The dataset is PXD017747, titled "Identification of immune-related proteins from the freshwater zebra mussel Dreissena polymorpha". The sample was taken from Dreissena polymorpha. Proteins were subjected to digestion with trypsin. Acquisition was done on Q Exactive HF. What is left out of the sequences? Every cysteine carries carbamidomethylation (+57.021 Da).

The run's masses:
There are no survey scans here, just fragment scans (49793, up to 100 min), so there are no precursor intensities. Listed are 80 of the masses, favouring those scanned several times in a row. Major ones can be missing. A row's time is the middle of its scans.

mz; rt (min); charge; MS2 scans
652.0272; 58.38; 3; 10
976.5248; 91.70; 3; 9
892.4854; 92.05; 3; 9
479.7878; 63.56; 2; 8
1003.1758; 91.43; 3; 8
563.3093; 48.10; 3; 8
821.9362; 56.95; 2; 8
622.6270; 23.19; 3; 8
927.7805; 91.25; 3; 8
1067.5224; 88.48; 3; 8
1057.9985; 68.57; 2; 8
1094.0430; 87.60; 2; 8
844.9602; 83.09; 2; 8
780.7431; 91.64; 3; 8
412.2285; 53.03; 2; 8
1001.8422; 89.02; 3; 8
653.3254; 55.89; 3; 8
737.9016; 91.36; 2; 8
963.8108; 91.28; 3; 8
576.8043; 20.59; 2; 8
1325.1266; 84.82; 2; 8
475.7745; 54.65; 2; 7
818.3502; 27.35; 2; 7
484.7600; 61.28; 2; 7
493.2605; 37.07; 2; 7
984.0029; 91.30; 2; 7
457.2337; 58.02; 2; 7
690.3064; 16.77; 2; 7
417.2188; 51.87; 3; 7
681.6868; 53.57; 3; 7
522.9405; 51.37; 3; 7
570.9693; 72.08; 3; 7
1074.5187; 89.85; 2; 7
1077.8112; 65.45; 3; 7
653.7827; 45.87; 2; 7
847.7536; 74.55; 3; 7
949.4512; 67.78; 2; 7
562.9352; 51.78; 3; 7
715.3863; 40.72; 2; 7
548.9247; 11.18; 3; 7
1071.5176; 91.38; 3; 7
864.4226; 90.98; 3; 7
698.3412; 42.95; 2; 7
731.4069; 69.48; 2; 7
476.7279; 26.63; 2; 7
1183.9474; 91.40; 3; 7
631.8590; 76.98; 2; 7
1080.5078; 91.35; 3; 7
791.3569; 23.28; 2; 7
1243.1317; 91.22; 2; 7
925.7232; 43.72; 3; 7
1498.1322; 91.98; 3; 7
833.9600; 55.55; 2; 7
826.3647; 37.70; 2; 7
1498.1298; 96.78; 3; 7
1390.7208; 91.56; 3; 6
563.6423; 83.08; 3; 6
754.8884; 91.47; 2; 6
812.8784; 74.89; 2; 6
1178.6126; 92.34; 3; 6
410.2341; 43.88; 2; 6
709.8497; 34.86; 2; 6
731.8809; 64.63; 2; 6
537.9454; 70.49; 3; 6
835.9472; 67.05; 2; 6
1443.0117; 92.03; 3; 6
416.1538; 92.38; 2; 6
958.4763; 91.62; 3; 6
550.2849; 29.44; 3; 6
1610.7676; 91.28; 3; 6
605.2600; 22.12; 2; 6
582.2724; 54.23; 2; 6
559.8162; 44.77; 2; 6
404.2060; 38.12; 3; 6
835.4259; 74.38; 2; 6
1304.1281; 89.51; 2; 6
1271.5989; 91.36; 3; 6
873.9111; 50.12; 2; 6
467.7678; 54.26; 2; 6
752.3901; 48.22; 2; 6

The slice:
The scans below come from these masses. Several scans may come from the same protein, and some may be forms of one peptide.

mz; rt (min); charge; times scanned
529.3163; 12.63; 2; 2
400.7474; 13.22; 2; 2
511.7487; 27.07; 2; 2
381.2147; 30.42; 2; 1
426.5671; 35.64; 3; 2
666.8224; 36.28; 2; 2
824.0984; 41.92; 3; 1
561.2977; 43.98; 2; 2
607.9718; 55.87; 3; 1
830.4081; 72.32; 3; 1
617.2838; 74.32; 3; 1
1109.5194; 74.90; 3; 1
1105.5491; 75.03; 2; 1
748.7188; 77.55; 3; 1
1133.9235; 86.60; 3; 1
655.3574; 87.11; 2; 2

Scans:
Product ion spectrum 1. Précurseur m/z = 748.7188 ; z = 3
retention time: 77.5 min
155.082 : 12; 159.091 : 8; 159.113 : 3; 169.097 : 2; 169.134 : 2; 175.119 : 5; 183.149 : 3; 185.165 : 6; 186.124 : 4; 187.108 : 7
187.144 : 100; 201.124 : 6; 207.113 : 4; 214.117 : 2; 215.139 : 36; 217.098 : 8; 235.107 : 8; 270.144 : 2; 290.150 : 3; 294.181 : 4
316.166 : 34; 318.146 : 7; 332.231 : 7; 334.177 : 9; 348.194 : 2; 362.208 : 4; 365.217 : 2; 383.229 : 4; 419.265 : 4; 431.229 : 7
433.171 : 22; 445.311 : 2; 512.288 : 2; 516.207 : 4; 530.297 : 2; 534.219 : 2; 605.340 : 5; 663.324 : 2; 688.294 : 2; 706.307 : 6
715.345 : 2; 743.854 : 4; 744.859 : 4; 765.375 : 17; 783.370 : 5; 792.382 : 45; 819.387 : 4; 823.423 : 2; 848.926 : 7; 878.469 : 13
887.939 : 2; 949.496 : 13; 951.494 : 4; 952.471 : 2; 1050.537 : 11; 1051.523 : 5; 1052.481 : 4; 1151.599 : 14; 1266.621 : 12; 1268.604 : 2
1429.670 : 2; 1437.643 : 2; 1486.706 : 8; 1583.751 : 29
Best match: TLFSVIPGYDTTAICCLGKK
Confidence: firm
Ion assignments: internal-PG at 155.082 | internal-SV-CO at 159.113 | internal-SV-H2O at 169.097 | internal-GK at 186.124 | internal-SV at 187.108 | a2 at 187.144 | internal-FS-CO at 207.113 | b2 at 215.139 | internal-FS-H2O at 217.098 | internal-FS at 235.107 | internal-FSV-H2O at 316.166 | internal-PGY at 318.146 | y3 at 332.231 | internal-FSV at 334.177 | internal-LFS at 348.194 | b3 at 362.208 | b4-H2O at 431.229 | internal-PGYD at 433.171 | y4 at 445.311 | b5-H2O at 530.297 | internal-PGYDT at 534.219 | y5 at 605.340 | y12++ at 715.345 | y13++ at 743.854 | y6 at 765.375 | y14-H2O++ at 783.370 | y14++ at 792.382 | y15++ at 848.926 | y7 at 878.469 | y8 at 949.496 | y9 at 1050.537 | y10 at 1151.599 | y11 at 1266.621 | y12 at 1429.670 | y13 at 1486.706 | y14 at 1583.751

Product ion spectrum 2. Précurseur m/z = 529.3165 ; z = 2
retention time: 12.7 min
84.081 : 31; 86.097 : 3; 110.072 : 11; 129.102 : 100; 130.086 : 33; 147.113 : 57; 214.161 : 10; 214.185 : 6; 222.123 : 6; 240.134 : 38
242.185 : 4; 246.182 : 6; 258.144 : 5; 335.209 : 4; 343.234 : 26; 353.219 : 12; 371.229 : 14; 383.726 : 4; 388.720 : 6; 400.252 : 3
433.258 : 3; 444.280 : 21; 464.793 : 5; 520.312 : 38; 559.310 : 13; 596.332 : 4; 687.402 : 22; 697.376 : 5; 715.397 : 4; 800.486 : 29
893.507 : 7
Best match: EKLKDTPVK
Confidence: firm
Ion assignments: immonium K-NH3 at 84.081 | immonium L/I at 86.097 | y1-H2O at 129.102 | y1-NH3 at 130.086 | y1 at 147.113 | b2-H2O at 240.134 | internal-KL at 242.185 | y2 at 246.182 | b2 at 258.144 | y3 at 343.234 | b3-H2O at 353.219 | b3 at 371.229 | y4 at 444.280 | y8++ at 464.793 | precursor-H2O++ at 520.312 | y5 at 559.310 | y6 at 687.402 | b6 at 715.397 | y7 at 800.486 | b8-H2O at 893.507

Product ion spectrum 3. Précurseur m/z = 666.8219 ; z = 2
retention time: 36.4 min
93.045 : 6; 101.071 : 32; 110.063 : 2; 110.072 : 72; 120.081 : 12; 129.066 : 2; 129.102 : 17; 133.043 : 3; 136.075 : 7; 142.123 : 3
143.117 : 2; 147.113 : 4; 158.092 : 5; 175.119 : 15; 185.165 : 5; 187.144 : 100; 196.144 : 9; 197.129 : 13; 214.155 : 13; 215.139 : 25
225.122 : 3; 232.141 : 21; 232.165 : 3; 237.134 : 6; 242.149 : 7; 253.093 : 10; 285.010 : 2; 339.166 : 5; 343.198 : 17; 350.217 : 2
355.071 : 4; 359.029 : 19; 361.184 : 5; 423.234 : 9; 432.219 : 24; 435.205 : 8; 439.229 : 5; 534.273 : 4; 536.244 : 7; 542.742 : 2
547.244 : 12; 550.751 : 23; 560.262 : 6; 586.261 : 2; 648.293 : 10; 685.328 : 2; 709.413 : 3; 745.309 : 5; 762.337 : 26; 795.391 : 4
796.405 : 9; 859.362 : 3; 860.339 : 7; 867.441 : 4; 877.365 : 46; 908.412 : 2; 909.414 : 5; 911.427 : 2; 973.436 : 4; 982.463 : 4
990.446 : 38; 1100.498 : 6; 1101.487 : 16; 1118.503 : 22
Best match: TIQIDNTDAEGR
Confidence: firm
Ion assignments: immonium Q at 101.071 | y1-NH3 at 158.092 | y1 at 175.119 | a2 at 187.144 | b2-H2O at 197.129 | internal-IQ-CO at 214.155 | b2 at 215.139 | y2 at 232.141 | internal-IQ at 242.149 | b3 at 343.198 | y3 at 361.184 | y4 at 432.219 | y5 at 547.244 | y10-H2O++ at 550.751 | y6 at 648.293 | y7-NH3 at 745.309 | y7 at 762.337 | y8-H2O at 859.362 | y8-NH3 at 860.339 | y8 at 877.365 | y9 at 990.446 | y10-H2O at 1100.498 | y10 at 1118.503

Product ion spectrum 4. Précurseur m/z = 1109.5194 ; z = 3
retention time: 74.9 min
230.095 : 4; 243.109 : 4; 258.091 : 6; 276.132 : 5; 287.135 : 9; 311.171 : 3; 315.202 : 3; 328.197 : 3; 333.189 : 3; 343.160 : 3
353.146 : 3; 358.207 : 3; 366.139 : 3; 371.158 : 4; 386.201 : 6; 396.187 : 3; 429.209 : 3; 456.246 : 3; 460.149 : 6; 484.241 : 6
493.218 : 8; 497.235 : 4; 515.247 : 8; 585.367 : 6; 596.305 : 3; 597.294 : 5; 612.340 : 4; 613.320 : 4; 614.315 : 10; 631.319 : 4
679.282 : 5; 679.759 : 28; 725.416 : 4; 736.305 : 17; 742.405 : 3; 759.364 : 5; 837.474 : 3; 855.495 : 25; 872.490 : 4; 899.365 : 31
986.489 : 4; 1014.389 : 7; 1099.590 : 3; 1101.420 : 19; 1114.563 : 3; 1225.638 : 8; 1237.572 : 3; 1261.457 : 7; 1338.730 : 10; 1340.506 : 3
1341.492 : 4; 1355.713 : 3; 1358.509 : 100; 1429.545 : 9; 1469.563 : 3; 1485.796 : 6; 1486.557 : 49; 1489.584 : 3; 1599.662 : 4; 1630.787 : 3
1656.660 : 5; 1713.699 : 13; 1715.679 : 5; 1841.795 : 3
Best match: TANVEVKIPDSALFQGGIGAPCSDYGGECSAR
Confidence: firm
Ion assignments: internal-PC-CO at 230.095 | internal-QGG at 243.109 | internal-PC at 258.091 | internal-FQ at 276.132 | b3 at 287.135 | y3 at 333.189 | internal-NVE at 343.160 | a4 at 358.207 | internal-PDSA at 371.158 | b4 at 386.201 | internal-PCSD at 460.149 | internal-PDSAL at 484.241 | y4 at 493.218 | b5-H2O at 497.235 | b5 at 515.247 | b6-H2O at 596.305 | b6-NH3 at 597.294 | b12++ at 613.320 | b6 at 614.315 | y6 at 679.282 | y12++ at 679.759 | y7 at 736.305 | b7 at 742.405 | b8-H2O at 837.474 | b8 at 855.495 | y8 at 899.365 | y9 at 1014.389 | y10 at 1101.420 | b12 at 1225.638 | y11 at 1261.457 | b13 at 1338.730 | y12-H2O at 1340.506 | y12-NH3 at 1341.492 | y12 at 1358.509 | y13 at 1429.545 | y14-NH3 at 1469.563 | b14 at 1485.796 | y14 at 1486.557 | y15 at 1599.662 | y16 at 1656.660 | y17 at 1713.699

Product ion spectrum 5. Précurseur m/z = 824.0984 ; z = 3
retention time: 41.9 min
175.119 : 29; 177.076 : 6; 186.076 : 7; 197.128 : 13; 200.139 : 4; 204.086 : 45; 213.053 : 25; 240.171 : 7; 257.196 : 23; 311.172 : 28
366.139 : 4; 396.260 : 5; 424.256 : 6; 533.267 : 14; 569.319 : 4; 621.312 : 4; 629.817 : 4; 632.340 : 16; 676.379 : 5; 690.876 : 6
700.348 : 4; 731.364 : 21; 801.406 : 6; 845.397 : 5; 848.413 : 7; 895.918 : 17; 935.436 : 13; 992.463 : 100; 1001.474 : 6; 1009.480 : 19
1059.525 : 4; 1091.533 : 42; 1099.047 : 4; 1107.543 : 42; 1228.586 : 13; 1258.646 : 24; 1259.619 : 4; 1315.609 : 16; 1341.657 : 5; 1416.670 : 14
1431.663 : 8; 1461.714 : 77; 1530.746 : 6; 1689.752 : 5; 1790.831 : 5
Best match: KKPVNLTCLTSHVGSSEVGSVDR
Confidence: firm
Ion assignments: y1 at 175.119 | internal-PV at 197.128 | b2-NH3 at 240.171 | b2 at 257.196 | internal-PVN at 311.172 | internal-PVNL at 424.256 | y5 at 533.267 | b10-H2O++ at 569.319 | y6 at 632.340 | y16++ at 845.397 | y8 at 848.413 | y17++ at 895.918 | y9 at 935.436 | y10 at 992.463 | y19++ at 1009.480 | y11 at 1091.533 | y21++ at 1107.543 | y12 at 1228.586 | y13 at 1315.609 | y14 at 1416.670 | y17 at 1790.831

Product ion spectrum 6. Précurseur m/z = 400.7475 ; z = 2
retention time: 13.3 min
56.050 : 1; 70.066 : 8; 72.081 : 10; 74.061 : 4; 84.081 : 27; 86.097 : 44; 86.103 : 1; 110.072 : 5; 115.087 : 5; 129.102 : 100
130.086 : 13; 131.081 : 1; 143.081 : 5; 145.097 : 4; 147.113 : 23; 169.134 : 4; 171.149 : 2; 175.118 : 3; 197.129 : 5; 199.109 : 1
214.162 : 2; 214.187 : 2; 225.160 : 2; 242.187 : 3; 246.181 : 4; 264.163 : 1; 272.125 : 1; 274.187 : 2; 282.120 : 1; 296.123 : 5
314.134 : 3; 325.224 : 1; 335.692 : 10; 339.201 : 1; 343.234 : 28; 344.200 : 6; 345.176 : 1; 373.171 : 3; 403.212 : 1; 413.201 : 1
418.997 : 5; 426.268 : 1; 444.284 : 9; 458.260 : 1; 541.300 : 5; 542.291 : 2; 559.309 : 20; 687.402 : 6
Relative to scan 2, the neutral mass is about 257.14 Da lighter. Recurring here: scan 2's y1, y2, y3, y4, y5 and y6. Moved by the same mass: scan 2's b6 to 458.260 (b4 here).
Best match: LKDTPVK
Confidence: firm
Ion assignments: immonium P at 70.066 | immonium V at 72.081 | immonium T at 74.061 | immonium K-NH3 at 84.081 | immonium L/I at 86.097 | y1-H2O at 129.102 | y1-NH3 at 130.086 | y1 at 147.113 | internal-PV-CO at 169.134 | internal-PV at 197.129 | internal-TP at 199.109 | b2-NH3 at 225.160 | b2 at 242.187 | y2 at 246.181 | internal-DTP-H2O at 296.123 | internal-DTP at 314.134 | y3-H2O at 325.224 | y6-NH3++ at 335.692 | b3-H2O at 339.201 | y3 at 343.234 | y6++ at 344.200 | internal-KDT at 345.176 | internal-DTPV at 413.201 | y4-H2O at 426.268 | y4 at 444.284 | b4 at 458.260 | y5-H2O at 541.300 | y5-NH3 at 542.291 | y5 at 559.309 | y6 at 687.402

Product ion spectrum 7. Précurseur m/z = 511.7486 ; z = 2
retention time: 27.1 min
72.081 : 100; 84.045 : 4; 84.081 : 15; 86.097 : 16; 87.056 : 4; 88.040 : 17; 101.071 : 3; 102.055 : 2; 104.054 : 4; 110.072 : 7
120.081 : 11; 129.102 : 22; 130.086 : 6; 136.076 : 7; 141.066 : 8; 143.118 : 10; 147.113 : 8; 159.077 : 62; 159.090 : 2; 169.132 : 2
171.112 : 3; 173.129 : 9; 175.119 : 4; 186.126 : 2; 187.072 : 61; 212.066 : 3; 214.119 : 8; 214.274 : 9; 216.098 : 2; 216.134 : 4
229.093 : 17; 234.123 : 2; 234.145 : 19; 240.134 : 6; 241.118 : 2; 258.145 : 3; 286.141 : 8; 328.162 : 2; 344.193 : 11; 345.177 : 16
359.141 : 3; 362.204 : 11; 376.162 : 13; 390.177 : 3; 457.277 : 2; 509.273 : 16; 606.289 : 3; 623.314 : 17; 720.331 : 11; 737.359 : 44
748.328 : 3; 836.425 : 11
Best match: DAVNNFQSK
Confidence: firm
Ion assignments: immonium V at 72.081 | immonium Q-NH3 at 84.045 | immonium K-NH3 at 84.081 | immonium N at 87.056 | a1 at 88.040 | immonium Q at 101.071 | immonium F at 120.081 | y1-H2O at 129.102 | y1-NH3 at 130.086 | internal-AV-CO at 143.118 | y1 at 147.113 | a2 at 159.077 | internal-AV at 171.112 | internal-VN-CO at 186.126 | b2 at 187.072 | internal-VN at 214.119 | internal-QS at 216.098 | y2-H2O at 216.134 | internal-NN at 229.093 | y2 at 234.145 | a3 at 258.145 | b3 at 286.141 | internal-VNN at 328.162 | y3-H2O at 344.193 | y3-NH3 at 345.177 | y3 at 362.204 | internal-NNF at 376.162 | internal-NFQ at 390.177 | y4 at 509.273 | y5-NH3 at 606.289 | y5 at 623.314 | y6-NH3 at 720.331 | y6 at 737.359 | y7 at 836.425

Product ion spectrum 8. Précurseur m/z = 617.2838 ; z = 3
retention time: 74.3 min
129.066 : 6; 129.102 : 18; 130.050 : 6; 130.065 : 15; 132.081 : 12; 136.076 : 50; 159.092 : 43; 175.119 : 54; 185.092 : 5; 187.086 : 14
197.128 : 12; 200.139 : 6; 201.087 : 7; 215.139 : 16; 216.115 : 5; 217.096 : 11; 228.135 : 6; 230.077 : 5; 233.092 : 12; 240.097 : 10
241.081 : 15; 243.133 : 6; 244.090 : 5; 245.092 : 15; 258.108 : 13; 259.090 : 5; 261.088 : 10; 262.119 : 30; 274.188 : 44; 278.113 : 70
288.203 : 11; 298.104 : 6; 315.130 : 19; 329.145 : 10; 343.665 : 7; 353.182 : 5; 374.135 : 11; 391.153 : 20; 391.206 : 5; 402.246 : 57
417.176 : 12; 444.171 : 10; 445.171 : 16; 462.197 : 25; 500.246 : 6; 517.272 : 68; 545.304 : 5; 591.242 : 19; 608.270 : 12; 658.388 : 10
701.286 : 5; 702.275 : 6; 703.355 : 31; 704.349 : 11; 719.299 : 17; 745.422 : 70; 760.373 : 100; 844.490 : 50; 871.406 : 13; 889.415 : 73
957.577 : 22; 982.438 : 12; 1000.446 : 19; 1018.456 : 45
Best match: FNEAEQIEEGWDNIR
Confidence: firm
Ion assignments: immonium W at 159.092 | y1 at 175.119 | internal-NI-CO at 200.139 | internal-EA at 201.087 | internal-IE-CO at 215.139 | internal-NI at 228.135 | internal-DN at 230.077 | internal-EQ-H2O at 240.097 | internal-IE at 243.133 | internal-NE at 244.090 | b2-NH3 at 245.092 | internal-EQ at 258.108 | b2 at 262.119 | y2 at 288.203 | internal-NEA at 315.130 | internal-AEQ at 329.145 | y5-NH3++ at 343.665 | b3-NH3 at 374.135 | y3 at 402.246 | internal-NEAE at 444.171 | b4-NH3 at 445.171 | b4 at 462.197 | y4-NH3 at 500.246 | y4 at 517.272 | b5 at 591.242 | b6-H2O at 701.286 | b6-NH3 at 702.275 | y5 at 703.355 | b6 at 719.299 | y6 at 760.373 | y7-H2O at 871.406 | y7 at 889.415 | y8-H2O at 1000.446 | y8 at 1018.456

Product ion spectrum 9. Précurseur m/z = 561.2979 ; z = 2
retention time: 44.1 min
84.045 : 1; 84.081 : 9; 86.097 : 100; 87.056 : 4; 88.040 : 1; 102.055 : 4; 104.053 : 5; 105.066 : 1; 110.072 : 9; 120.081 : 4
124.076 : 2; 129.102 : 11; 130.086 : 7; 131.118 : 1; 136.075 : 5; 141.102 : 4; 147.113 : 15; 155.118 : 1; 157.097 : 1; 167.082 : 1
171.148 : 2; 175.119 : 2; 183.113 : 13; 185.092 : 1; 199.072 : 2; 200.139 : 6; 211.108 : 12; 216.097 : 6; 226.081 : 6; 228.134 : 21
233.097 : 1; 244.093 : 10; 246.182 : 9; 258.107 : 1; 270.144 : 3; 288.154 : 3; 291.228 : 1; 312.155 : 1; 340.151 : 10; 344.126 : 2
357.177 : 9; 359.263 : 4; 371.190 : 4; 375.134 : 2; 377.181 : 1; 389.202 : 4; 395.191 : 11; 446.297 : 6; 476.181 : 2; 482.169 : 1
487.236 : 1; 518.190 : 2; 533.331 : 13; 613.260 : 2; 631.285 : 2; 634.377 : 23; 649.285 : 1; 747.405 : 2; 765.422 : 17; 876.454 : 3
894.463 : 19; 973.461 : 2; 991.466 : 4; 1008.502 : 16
Best match: INEMTSSLVK
Confidence: firm
Ion assignments: immonium E-H2O at 84.045 | immonium K-NH3 at 84.081 | immonium L/I at 86.097 | immonium N at 87.056 | immonium E at 102.055 | immonium M at 104.053 | y1-H2O at 129.102 | y1-NH3 at 130.086 | y1 at 147.113 | a2 at 200.139 | b2-NH3 at 211.108 | internal-NE-CO at 216.097 | internal-NE-H2O at 226.081 | b2 at 228.134 | internal-MT at 233.097 | internal-NE at 244.093 | y2 at 246.182 | internal-SSL-H2O at 270.144 | internal-SSL at 288.154 | b3-NH3 at 340.151 | b3 at 357.177 | y3 at 359.263 | internal-NEM at 375.134 | internal-TSSL at 389.202 | y4 at 446.297 | internal-NEMT at 476.181 | y5 at 533.331 | y6 at 634.377 | y7-H2O at 747.405 | y7 at 765.422 | y8-H2O at 876.454 | y8 at 894.463 | y9 at 1008.502

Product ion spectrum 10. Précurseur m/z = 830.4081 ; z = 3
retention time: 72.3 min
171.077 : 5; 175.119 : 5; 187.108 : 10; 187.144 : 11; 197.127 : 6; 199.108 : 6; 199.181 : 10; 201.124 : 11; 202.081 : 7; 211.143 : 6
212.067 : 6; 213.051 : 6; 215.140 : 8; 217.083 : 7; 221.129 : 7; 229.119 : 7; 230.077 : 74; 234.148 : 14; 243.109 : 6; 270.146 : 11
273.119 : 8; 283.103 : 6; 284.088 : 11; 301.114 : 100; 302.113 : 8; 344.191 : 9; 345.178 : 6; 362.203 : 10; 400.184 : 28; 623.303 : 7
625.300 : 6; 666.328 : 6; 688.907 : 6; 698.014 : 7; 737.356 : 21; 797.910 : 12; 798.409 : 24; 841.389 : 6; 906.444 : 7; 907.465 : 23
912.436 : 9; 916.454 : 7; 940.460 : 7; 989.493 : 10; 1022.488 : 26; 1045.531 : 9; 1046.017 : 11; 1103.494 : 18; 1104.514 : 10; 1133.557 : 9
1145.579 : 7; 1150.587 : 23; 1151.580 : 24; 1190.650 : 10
Against scan 7, the neutral mass is about 1466.72 Da heavier. Shared peaks include scan 7's y2, y3 and y6.
Best match: NDAVMKDITDHVKDAVNNFQSK
Confidence: firm
Ion assignments: internal-IT-CO at 187.144 | internal-IT-H2O at 197.127 | internal-DI-CO at 201.124 | a2 at 202.081 | b2-H2O at 212.067 | b2-NH3 at 213.051 | internal-IT at 215.140 | internal-TD at 217.083 | internal-DI at 229.119 | b2 at 230.077 | y2 at 234.148 | a3 at 273.119 | b3-H2O at 283.103 | b3-NH3 at 284.088 | b3 at 301.114 | y3-H2O at 344.191 | y3-NH3 at 345.178 | y3 at 362.203 | b4 at 400.184 | y6 at 737.356 | y8 at 907.465 | y9 at 1022.488 | y18++ at 1045.531 | b10 at 1103.494 | y10-NH3 at 1133.557 | y10 at 1150.587

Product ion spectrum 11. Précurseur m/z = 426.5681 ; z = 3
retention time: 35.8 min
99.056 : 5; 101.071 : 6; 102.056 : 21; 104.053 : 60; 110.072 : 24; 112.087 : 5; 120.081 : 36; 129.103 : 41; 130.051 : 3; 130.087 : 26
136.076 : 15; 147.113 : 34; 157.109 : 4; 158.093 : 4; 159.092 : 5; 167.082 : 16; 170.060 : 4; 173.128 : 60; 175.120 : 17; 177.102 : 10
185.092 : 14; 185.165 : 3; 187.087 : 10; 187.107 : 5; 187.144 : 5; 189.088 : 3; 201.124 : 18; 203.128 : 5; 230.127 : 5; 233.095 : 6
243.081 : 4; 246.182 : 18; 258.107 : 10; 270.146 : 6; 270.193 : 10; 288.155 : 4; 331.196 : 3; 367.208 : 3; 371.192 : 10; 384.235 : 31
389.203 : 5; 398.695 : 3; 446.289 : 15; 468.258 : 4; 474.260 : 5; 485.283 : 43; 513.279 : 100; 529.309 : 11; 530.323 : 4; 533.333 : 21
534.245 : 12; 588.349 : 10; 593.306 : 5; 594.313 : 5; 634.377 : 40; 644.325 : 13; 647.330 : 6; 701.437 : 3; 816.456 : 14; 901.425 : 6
Compared with scan 9, this peptide measures about 156.10 Da heavier. Recurring here: that scan's y1, y2, y5 and y6. Shifted by that mass: scan 9's b2 to 384.235 (b3 here), b3 to 513.279 (b4 here).
Best match: RINEMTSSLVK
Confidence: firm
Ion assignments: immonium E at 102.056 | immonium M at 104.053 | immonium R-NH3 at 112.087 | y1-H2O at 129.103 | y1-NH3 at 130.087 | y1 at 147.113 | internal-SL-CO at 173.128 | internal-TS at 189.088 | internal-SL at 201.124 | internal-MT at 233.095 | y2 at 246.182 | internal-SSL-H2O at 270.146 | b2 at 270.193 | internal-SSL at 288.155 | b3-NH3 at 367.208 | b3 at 384.235 | internal-TSSL at 389.203 | a4 at 485.283 | b4 at 513.279 | y5 at 533.333 | y6 at 634.377 | b5 at 644.325 | b8-H2O at 901.425

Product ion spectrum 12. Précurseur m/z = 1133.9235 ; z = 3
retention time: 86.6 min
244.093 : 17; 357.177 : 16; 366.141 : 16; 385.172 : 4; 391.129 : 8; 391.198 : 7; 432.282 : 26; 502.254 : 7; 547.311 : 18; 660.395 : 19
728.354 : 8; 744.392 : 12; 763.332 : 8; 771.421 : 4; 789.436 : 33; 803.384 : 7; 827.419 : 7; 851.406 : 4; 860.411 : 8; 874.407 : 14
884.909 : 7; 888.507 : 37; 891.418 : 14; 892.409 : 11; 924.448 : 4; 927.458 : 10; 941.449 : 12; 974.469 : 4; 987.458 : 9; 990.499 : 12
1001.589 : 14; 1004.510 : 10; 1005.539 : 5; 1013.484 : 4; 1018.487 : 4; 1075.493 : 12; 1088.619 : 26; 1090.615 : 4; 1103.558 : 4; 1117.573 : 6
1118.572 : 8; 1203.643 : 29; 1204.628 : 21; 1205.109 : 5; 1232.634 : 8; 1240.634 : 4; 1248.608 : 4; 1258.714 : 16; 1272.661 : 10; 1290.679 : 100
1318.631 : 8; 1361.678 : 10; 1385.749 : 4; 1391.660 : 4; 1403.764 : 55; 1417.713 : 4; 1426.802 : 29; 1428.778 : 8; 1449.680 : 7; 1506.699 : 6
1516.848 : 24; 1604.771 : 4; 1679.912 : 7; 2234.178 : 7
Best match: INEM(+15.99)TSSLVKLENENYLISDSLVELDTALK selected as M+2
Confidence: tentative
Lower-ranked matches: INEM(+15.99)TSSLVKLEN(+0.98)ENYLISDSLVELDTALK selected as M+1 - speculative; INEM(+15.99)TSSLVKLENEN(+0.98)YLISDSLVELDTALK selected as M+1 - speculative
Either deamidation, or the instrument picked a heavier isotope.
Ion assignments for the first candidate: internal-NE at 244.093 | b3 at 357.177 | internal-NEM(+15.99) at 391.129 | internal-NYL at 391.198 | y4 at 432.282 | y5 at 547.311 | y6 at 660.395 | y7-H2O at 771.421 | y7 at 789.436 | b15-NH3++ at 851.406 | y8 at 888.507 | b8 at 892.409 | b16++ at 941.449 | y9 at 1001.589 | y10 at 1088.619 | y11 at 1203.643 | y12-H2O at 1272.661 | y12 at 1290.679 | y13-H2O at 1385.749 | y13 at 1403.764 | b25-NH3++ at 1417.713 | y14 at 1516.848 | b14 at 1604.771 | y15 at 1679.912

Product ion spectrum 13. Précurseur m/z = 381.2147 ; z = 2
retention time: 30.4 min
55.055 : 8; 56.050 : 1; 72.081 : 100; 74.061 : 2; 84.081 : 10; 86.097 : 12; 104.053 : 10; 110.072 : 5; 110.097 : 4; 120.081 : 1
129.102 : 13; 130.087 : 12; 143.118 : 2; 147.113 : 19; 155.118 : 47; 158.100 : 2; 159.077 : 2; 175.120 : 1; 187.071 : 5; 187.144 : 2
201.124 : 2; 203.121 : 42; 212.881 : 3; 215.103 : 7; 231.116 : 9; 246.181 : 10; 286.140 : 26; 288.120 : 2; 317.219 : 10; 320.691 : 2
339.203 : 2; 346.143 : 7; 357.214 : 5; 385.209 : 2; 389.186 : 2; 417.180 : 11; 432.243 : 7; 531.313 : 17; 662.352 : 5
Best match: VMVDAVK
Confidence: firm
Ion assignments: immonium V at 72.081 | immonium K-NH3 at 84.081 | immonium M at 104.053 | y1-H2O at 129.102 | y1-NH3 at 130.087 | y1 at 147.113 | internal-DA-CO at 159.077 | internal-DA at 187.071 | a2 at 203.121 | internal-VD at 215.103 | b2 at 231.116 | y2 at 246.181 | internal-VDA at 286.140 | y3 at 317.219 | internal-MVD at 346.143 | internal-VDAV at 385.209 | internal-MVDA at 417.180 | y4 at 432.243 | y5 at 531.313 | y6 at 662.352

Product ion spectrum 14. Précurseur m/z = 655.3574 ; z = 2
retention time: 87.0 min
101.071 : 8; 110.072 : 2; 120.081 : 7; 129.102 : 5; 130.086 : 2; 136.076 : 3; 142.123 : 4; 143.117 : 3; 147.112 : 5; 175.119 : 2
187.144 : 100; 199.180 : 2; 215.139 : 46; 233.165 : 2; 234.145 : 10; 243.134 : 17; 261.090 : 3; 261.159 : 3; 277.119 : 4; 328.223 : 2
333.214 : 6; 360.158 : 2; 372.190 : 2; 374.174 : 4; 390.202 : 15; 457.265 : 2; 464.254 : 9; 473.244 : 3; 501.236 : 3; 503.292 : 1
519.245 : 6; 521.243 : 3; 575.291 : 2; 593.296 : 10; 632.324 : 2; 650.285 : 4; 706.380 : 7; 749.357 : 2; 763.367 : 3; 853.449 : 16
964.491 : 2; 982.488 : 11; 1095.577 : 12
Best match: TIIEFIEMVSK
Confidence: firm
Ion assignments: immonium F at 120.081 | y1-H2O at 129.102 | y1-NH3 at 130.086 | y1 at 147.112 | a2 at 187.144 | b2 at 215.139 | internal-FI-CO at 233.165 | y2 at 234.145 | internal-IE at 243.134 | internal-EM at 261.090 | internal-FI at 261.159 | internal-EF at 277.119 | b3 at 328.223 | y3 at 333.214 | internal-EMV at 360.158 | internal-IEF-H2O at 372.190 | internal-IEM at 374.174 | internal-IEF at 390.202 | b4 at 457.265 | y4 at 464.254 | internal-IEMV at 473.244 | internal-EFIE at 519.245 | internal-FIEM at 521.243 | y5-H2O at 575.291 | y5 at 593.296 | y6 at 706.380 | y7 at 853.449 | y8 at 982.488 | y9 at 1095.577

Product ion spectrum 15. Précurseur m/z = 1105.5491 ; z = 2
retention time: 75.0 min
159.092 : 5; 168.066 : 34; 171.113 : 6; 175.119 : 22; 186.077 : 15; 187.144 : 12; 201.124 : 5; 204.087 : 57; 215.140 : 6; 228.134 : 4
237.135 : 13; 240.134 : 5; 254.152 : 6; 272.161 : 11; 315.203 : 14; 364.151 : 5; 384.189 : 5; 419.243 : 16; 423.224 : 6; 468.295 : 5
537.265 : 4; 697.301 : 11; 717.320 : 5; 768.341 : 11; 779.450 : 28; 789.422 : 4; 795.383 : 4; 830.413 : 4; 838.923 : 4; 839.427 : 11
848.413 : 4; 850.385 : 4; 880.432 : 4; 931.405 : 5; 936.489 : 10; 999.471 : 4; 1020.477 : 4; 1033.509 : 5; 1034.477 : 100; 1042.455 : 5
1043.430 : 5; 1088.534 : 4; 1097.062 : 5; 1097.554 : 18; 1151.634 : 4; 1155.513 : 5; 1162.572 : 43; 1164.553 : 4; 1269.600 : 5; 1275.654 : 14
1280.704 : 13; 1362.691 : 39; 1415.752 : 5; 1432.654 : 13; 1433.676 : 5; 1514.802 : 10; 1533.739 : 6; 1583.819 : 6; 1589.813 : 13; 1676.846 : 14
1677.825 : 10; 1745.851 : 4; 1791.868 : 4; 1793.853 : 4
Best match: GITFDSGGISIKPSANMDLMR
Confidence: firm
Ion assignments: b2 at 171.113 | y1 at 175.119 | internal-IT-CO at 187.144 | internal-IS at 201.124 | internal-IT at 215.140 | internal-GGI at 228.134 | b3-H2O at 254.152 | b3 at 272.161 | internal-TFD at 364.151 | y3 at 419.243 | b8-H2O at 717.320 | b9-H2O at 830.413 | b17++ at 838.923 | b9 at 848.413 | y7 at 850.385 | y9 at 1034.477 | y10 at 1162.572 | y11 at 1275.654 | y12 at 1362.691 | y15 at 1589.813 | b17 at 1676.846 | b18 at 1791.868

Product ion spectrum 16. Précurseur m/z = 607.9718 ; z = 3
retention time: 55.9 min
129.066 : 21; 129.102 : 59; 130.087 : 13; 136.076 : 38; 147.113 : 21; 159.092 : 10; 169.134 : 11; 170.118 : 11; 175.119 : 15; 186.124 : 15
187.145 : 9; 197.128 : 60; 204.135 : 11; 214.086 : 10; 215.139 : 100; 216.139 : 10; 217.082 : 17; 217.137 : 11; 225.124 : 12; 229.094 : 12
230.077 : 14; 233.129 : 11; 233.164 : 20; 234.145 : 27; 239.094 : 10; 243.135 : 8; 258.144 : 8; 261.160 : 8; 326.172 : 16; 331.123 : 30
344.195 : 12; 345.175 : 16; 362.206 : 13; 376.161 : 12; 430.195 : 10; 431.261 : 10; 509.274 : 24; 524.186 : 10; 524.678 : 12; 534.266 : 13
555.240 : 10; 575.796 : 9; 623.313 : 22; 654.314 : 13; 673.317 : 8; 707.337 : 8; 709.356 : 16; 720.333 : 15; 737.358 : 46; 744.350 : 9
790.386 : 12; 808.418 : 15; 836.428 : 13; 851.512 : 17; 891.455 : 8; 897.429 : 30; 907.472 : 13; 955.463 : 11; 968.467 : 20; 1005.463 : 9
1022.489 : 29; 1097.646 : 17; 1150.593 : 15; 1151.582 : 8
Compared with scan 7, the neutral mass is about 799.41 Da heavier. Recurring here: scan 7's y1, y2, y3, y4, y5, y6 and y7.
Best match: EITDNVKDAVNNFQSK
Confidence: firm
Ion assignments: y1-H2O at 129.102 | y1-NH3 at 130.087 | y1 at 147.113 | a2 at 215.139 | internal-TD at 217.082 | b2-H2O at 225.124 | internal-NN at 229.094 | internal-DN at 230.077 | y2 at 234.145 | b2 at 243.135 | b3-H2O at 326.172 | internal-TDN at 331.123 | y3-H2O at 344.195 | y3-NH3 at 345.175 | y3 at 362.206 | internal-NNF at 376.161 | internal-TDNV at 430.195 | y4 at 509.274 | b10-H2O++ at 534.266 | b5-H2O at 555.240 | y10++ at 575.796 | y5 at 623.313 | b6-H2O at 654.314 | y6-NH3 at 720.333 | y6 at 737.358 | y14++ at 790.386 | y7 at 836.428 | b8-H2O at 897.429 | y8 at 907.472 | b9-H2O at 968.467 | y9-NH3 at 1005.463 | y9 at 1022.489 | y10 at 1150.593

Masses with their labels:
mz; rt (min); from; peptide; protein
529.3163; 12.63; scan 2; EKLKDTPVK; Apple domain-containing protein (A0A9D3YR08)
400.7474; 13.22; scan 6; LKDTPVK; Apple domain-containing protein (A0A9D3YR08)
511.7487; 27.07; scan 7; DAVNNFQSK; Apple domain-containing protein (A0A9D3YR08)
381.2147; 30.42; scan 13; VMVDAVK; Apple domain-containing protein (A0A9D3YR08)
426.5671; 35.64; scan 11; RINEMTSSLVK; Apple domain-containing protein (A0A9D3YR08)
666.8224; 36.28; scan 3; TIQIDNTDAEGR; Cytosol aminopeptidase (A0A9D4IYI9)
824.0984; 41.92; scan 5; KKPVNLTCLTSHVGSSEVGSVDR; Cytosol aminopeptidase (A0A9D4IYI9)
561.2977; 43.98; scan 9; INEMTSSLVK; Apple domain-containing protein (A0A9D3YR08)
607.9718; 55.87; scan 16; EITDNVKDAVNNFQSK; a variant or close relative of Apple domain-containing protein (A0A9D3YR08)
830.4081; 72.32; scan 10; NDAVMKDITDHVKDAVNNFQSK; Apple domain-containing protein (A0A9D3YR08)
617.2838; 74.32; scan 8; FNEAEQIEEGWDNIR; Cytosol aminopeptidase (A0A9D4IYI9)
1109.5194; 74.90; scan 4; TANVEVKIPDSALFQGGIGAPCSDYGGECSAR; Apple domain-containing protein (A0A9D3YR08)
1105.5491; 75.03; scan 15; GITFDSGGISIKPSANMDLMR; Cytosol aminopeptidase (A0A9D4IYI9)
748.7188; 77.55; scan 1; TLFSVIPGYDTTAICCLGKK; Cytosol aminopeptidase (A0A9D4IYI9)
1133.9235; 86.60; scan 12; INEM(+15.99)TSSLVKLENENYLISDSLVELDTALK selected as M+2 (uncertain); Apple domain-containing protein (A0A9D3YR08)
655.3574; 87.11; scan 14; TIIEFIEMVSK; Cytosol aminopeptidase (A0A9D4IYI9)

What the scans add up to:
- Scans 1, 3, 5, 8, 14 and 15: 6 peptides of Cytosol aminopeptidase (DPMN_167154, A0A9D4IYI9). These scans cover residues 56-75, 79-93, 143-165, 266-286, 340-351 and 490-500 of its 505 residues.
- Scans 2, 4, 6, 7, 9, 10, 11, 12, 13 and 16: 10 peptides of Apple domain-containing protein (DPMN_077637, A0A9D3YR08) or of its close relatives.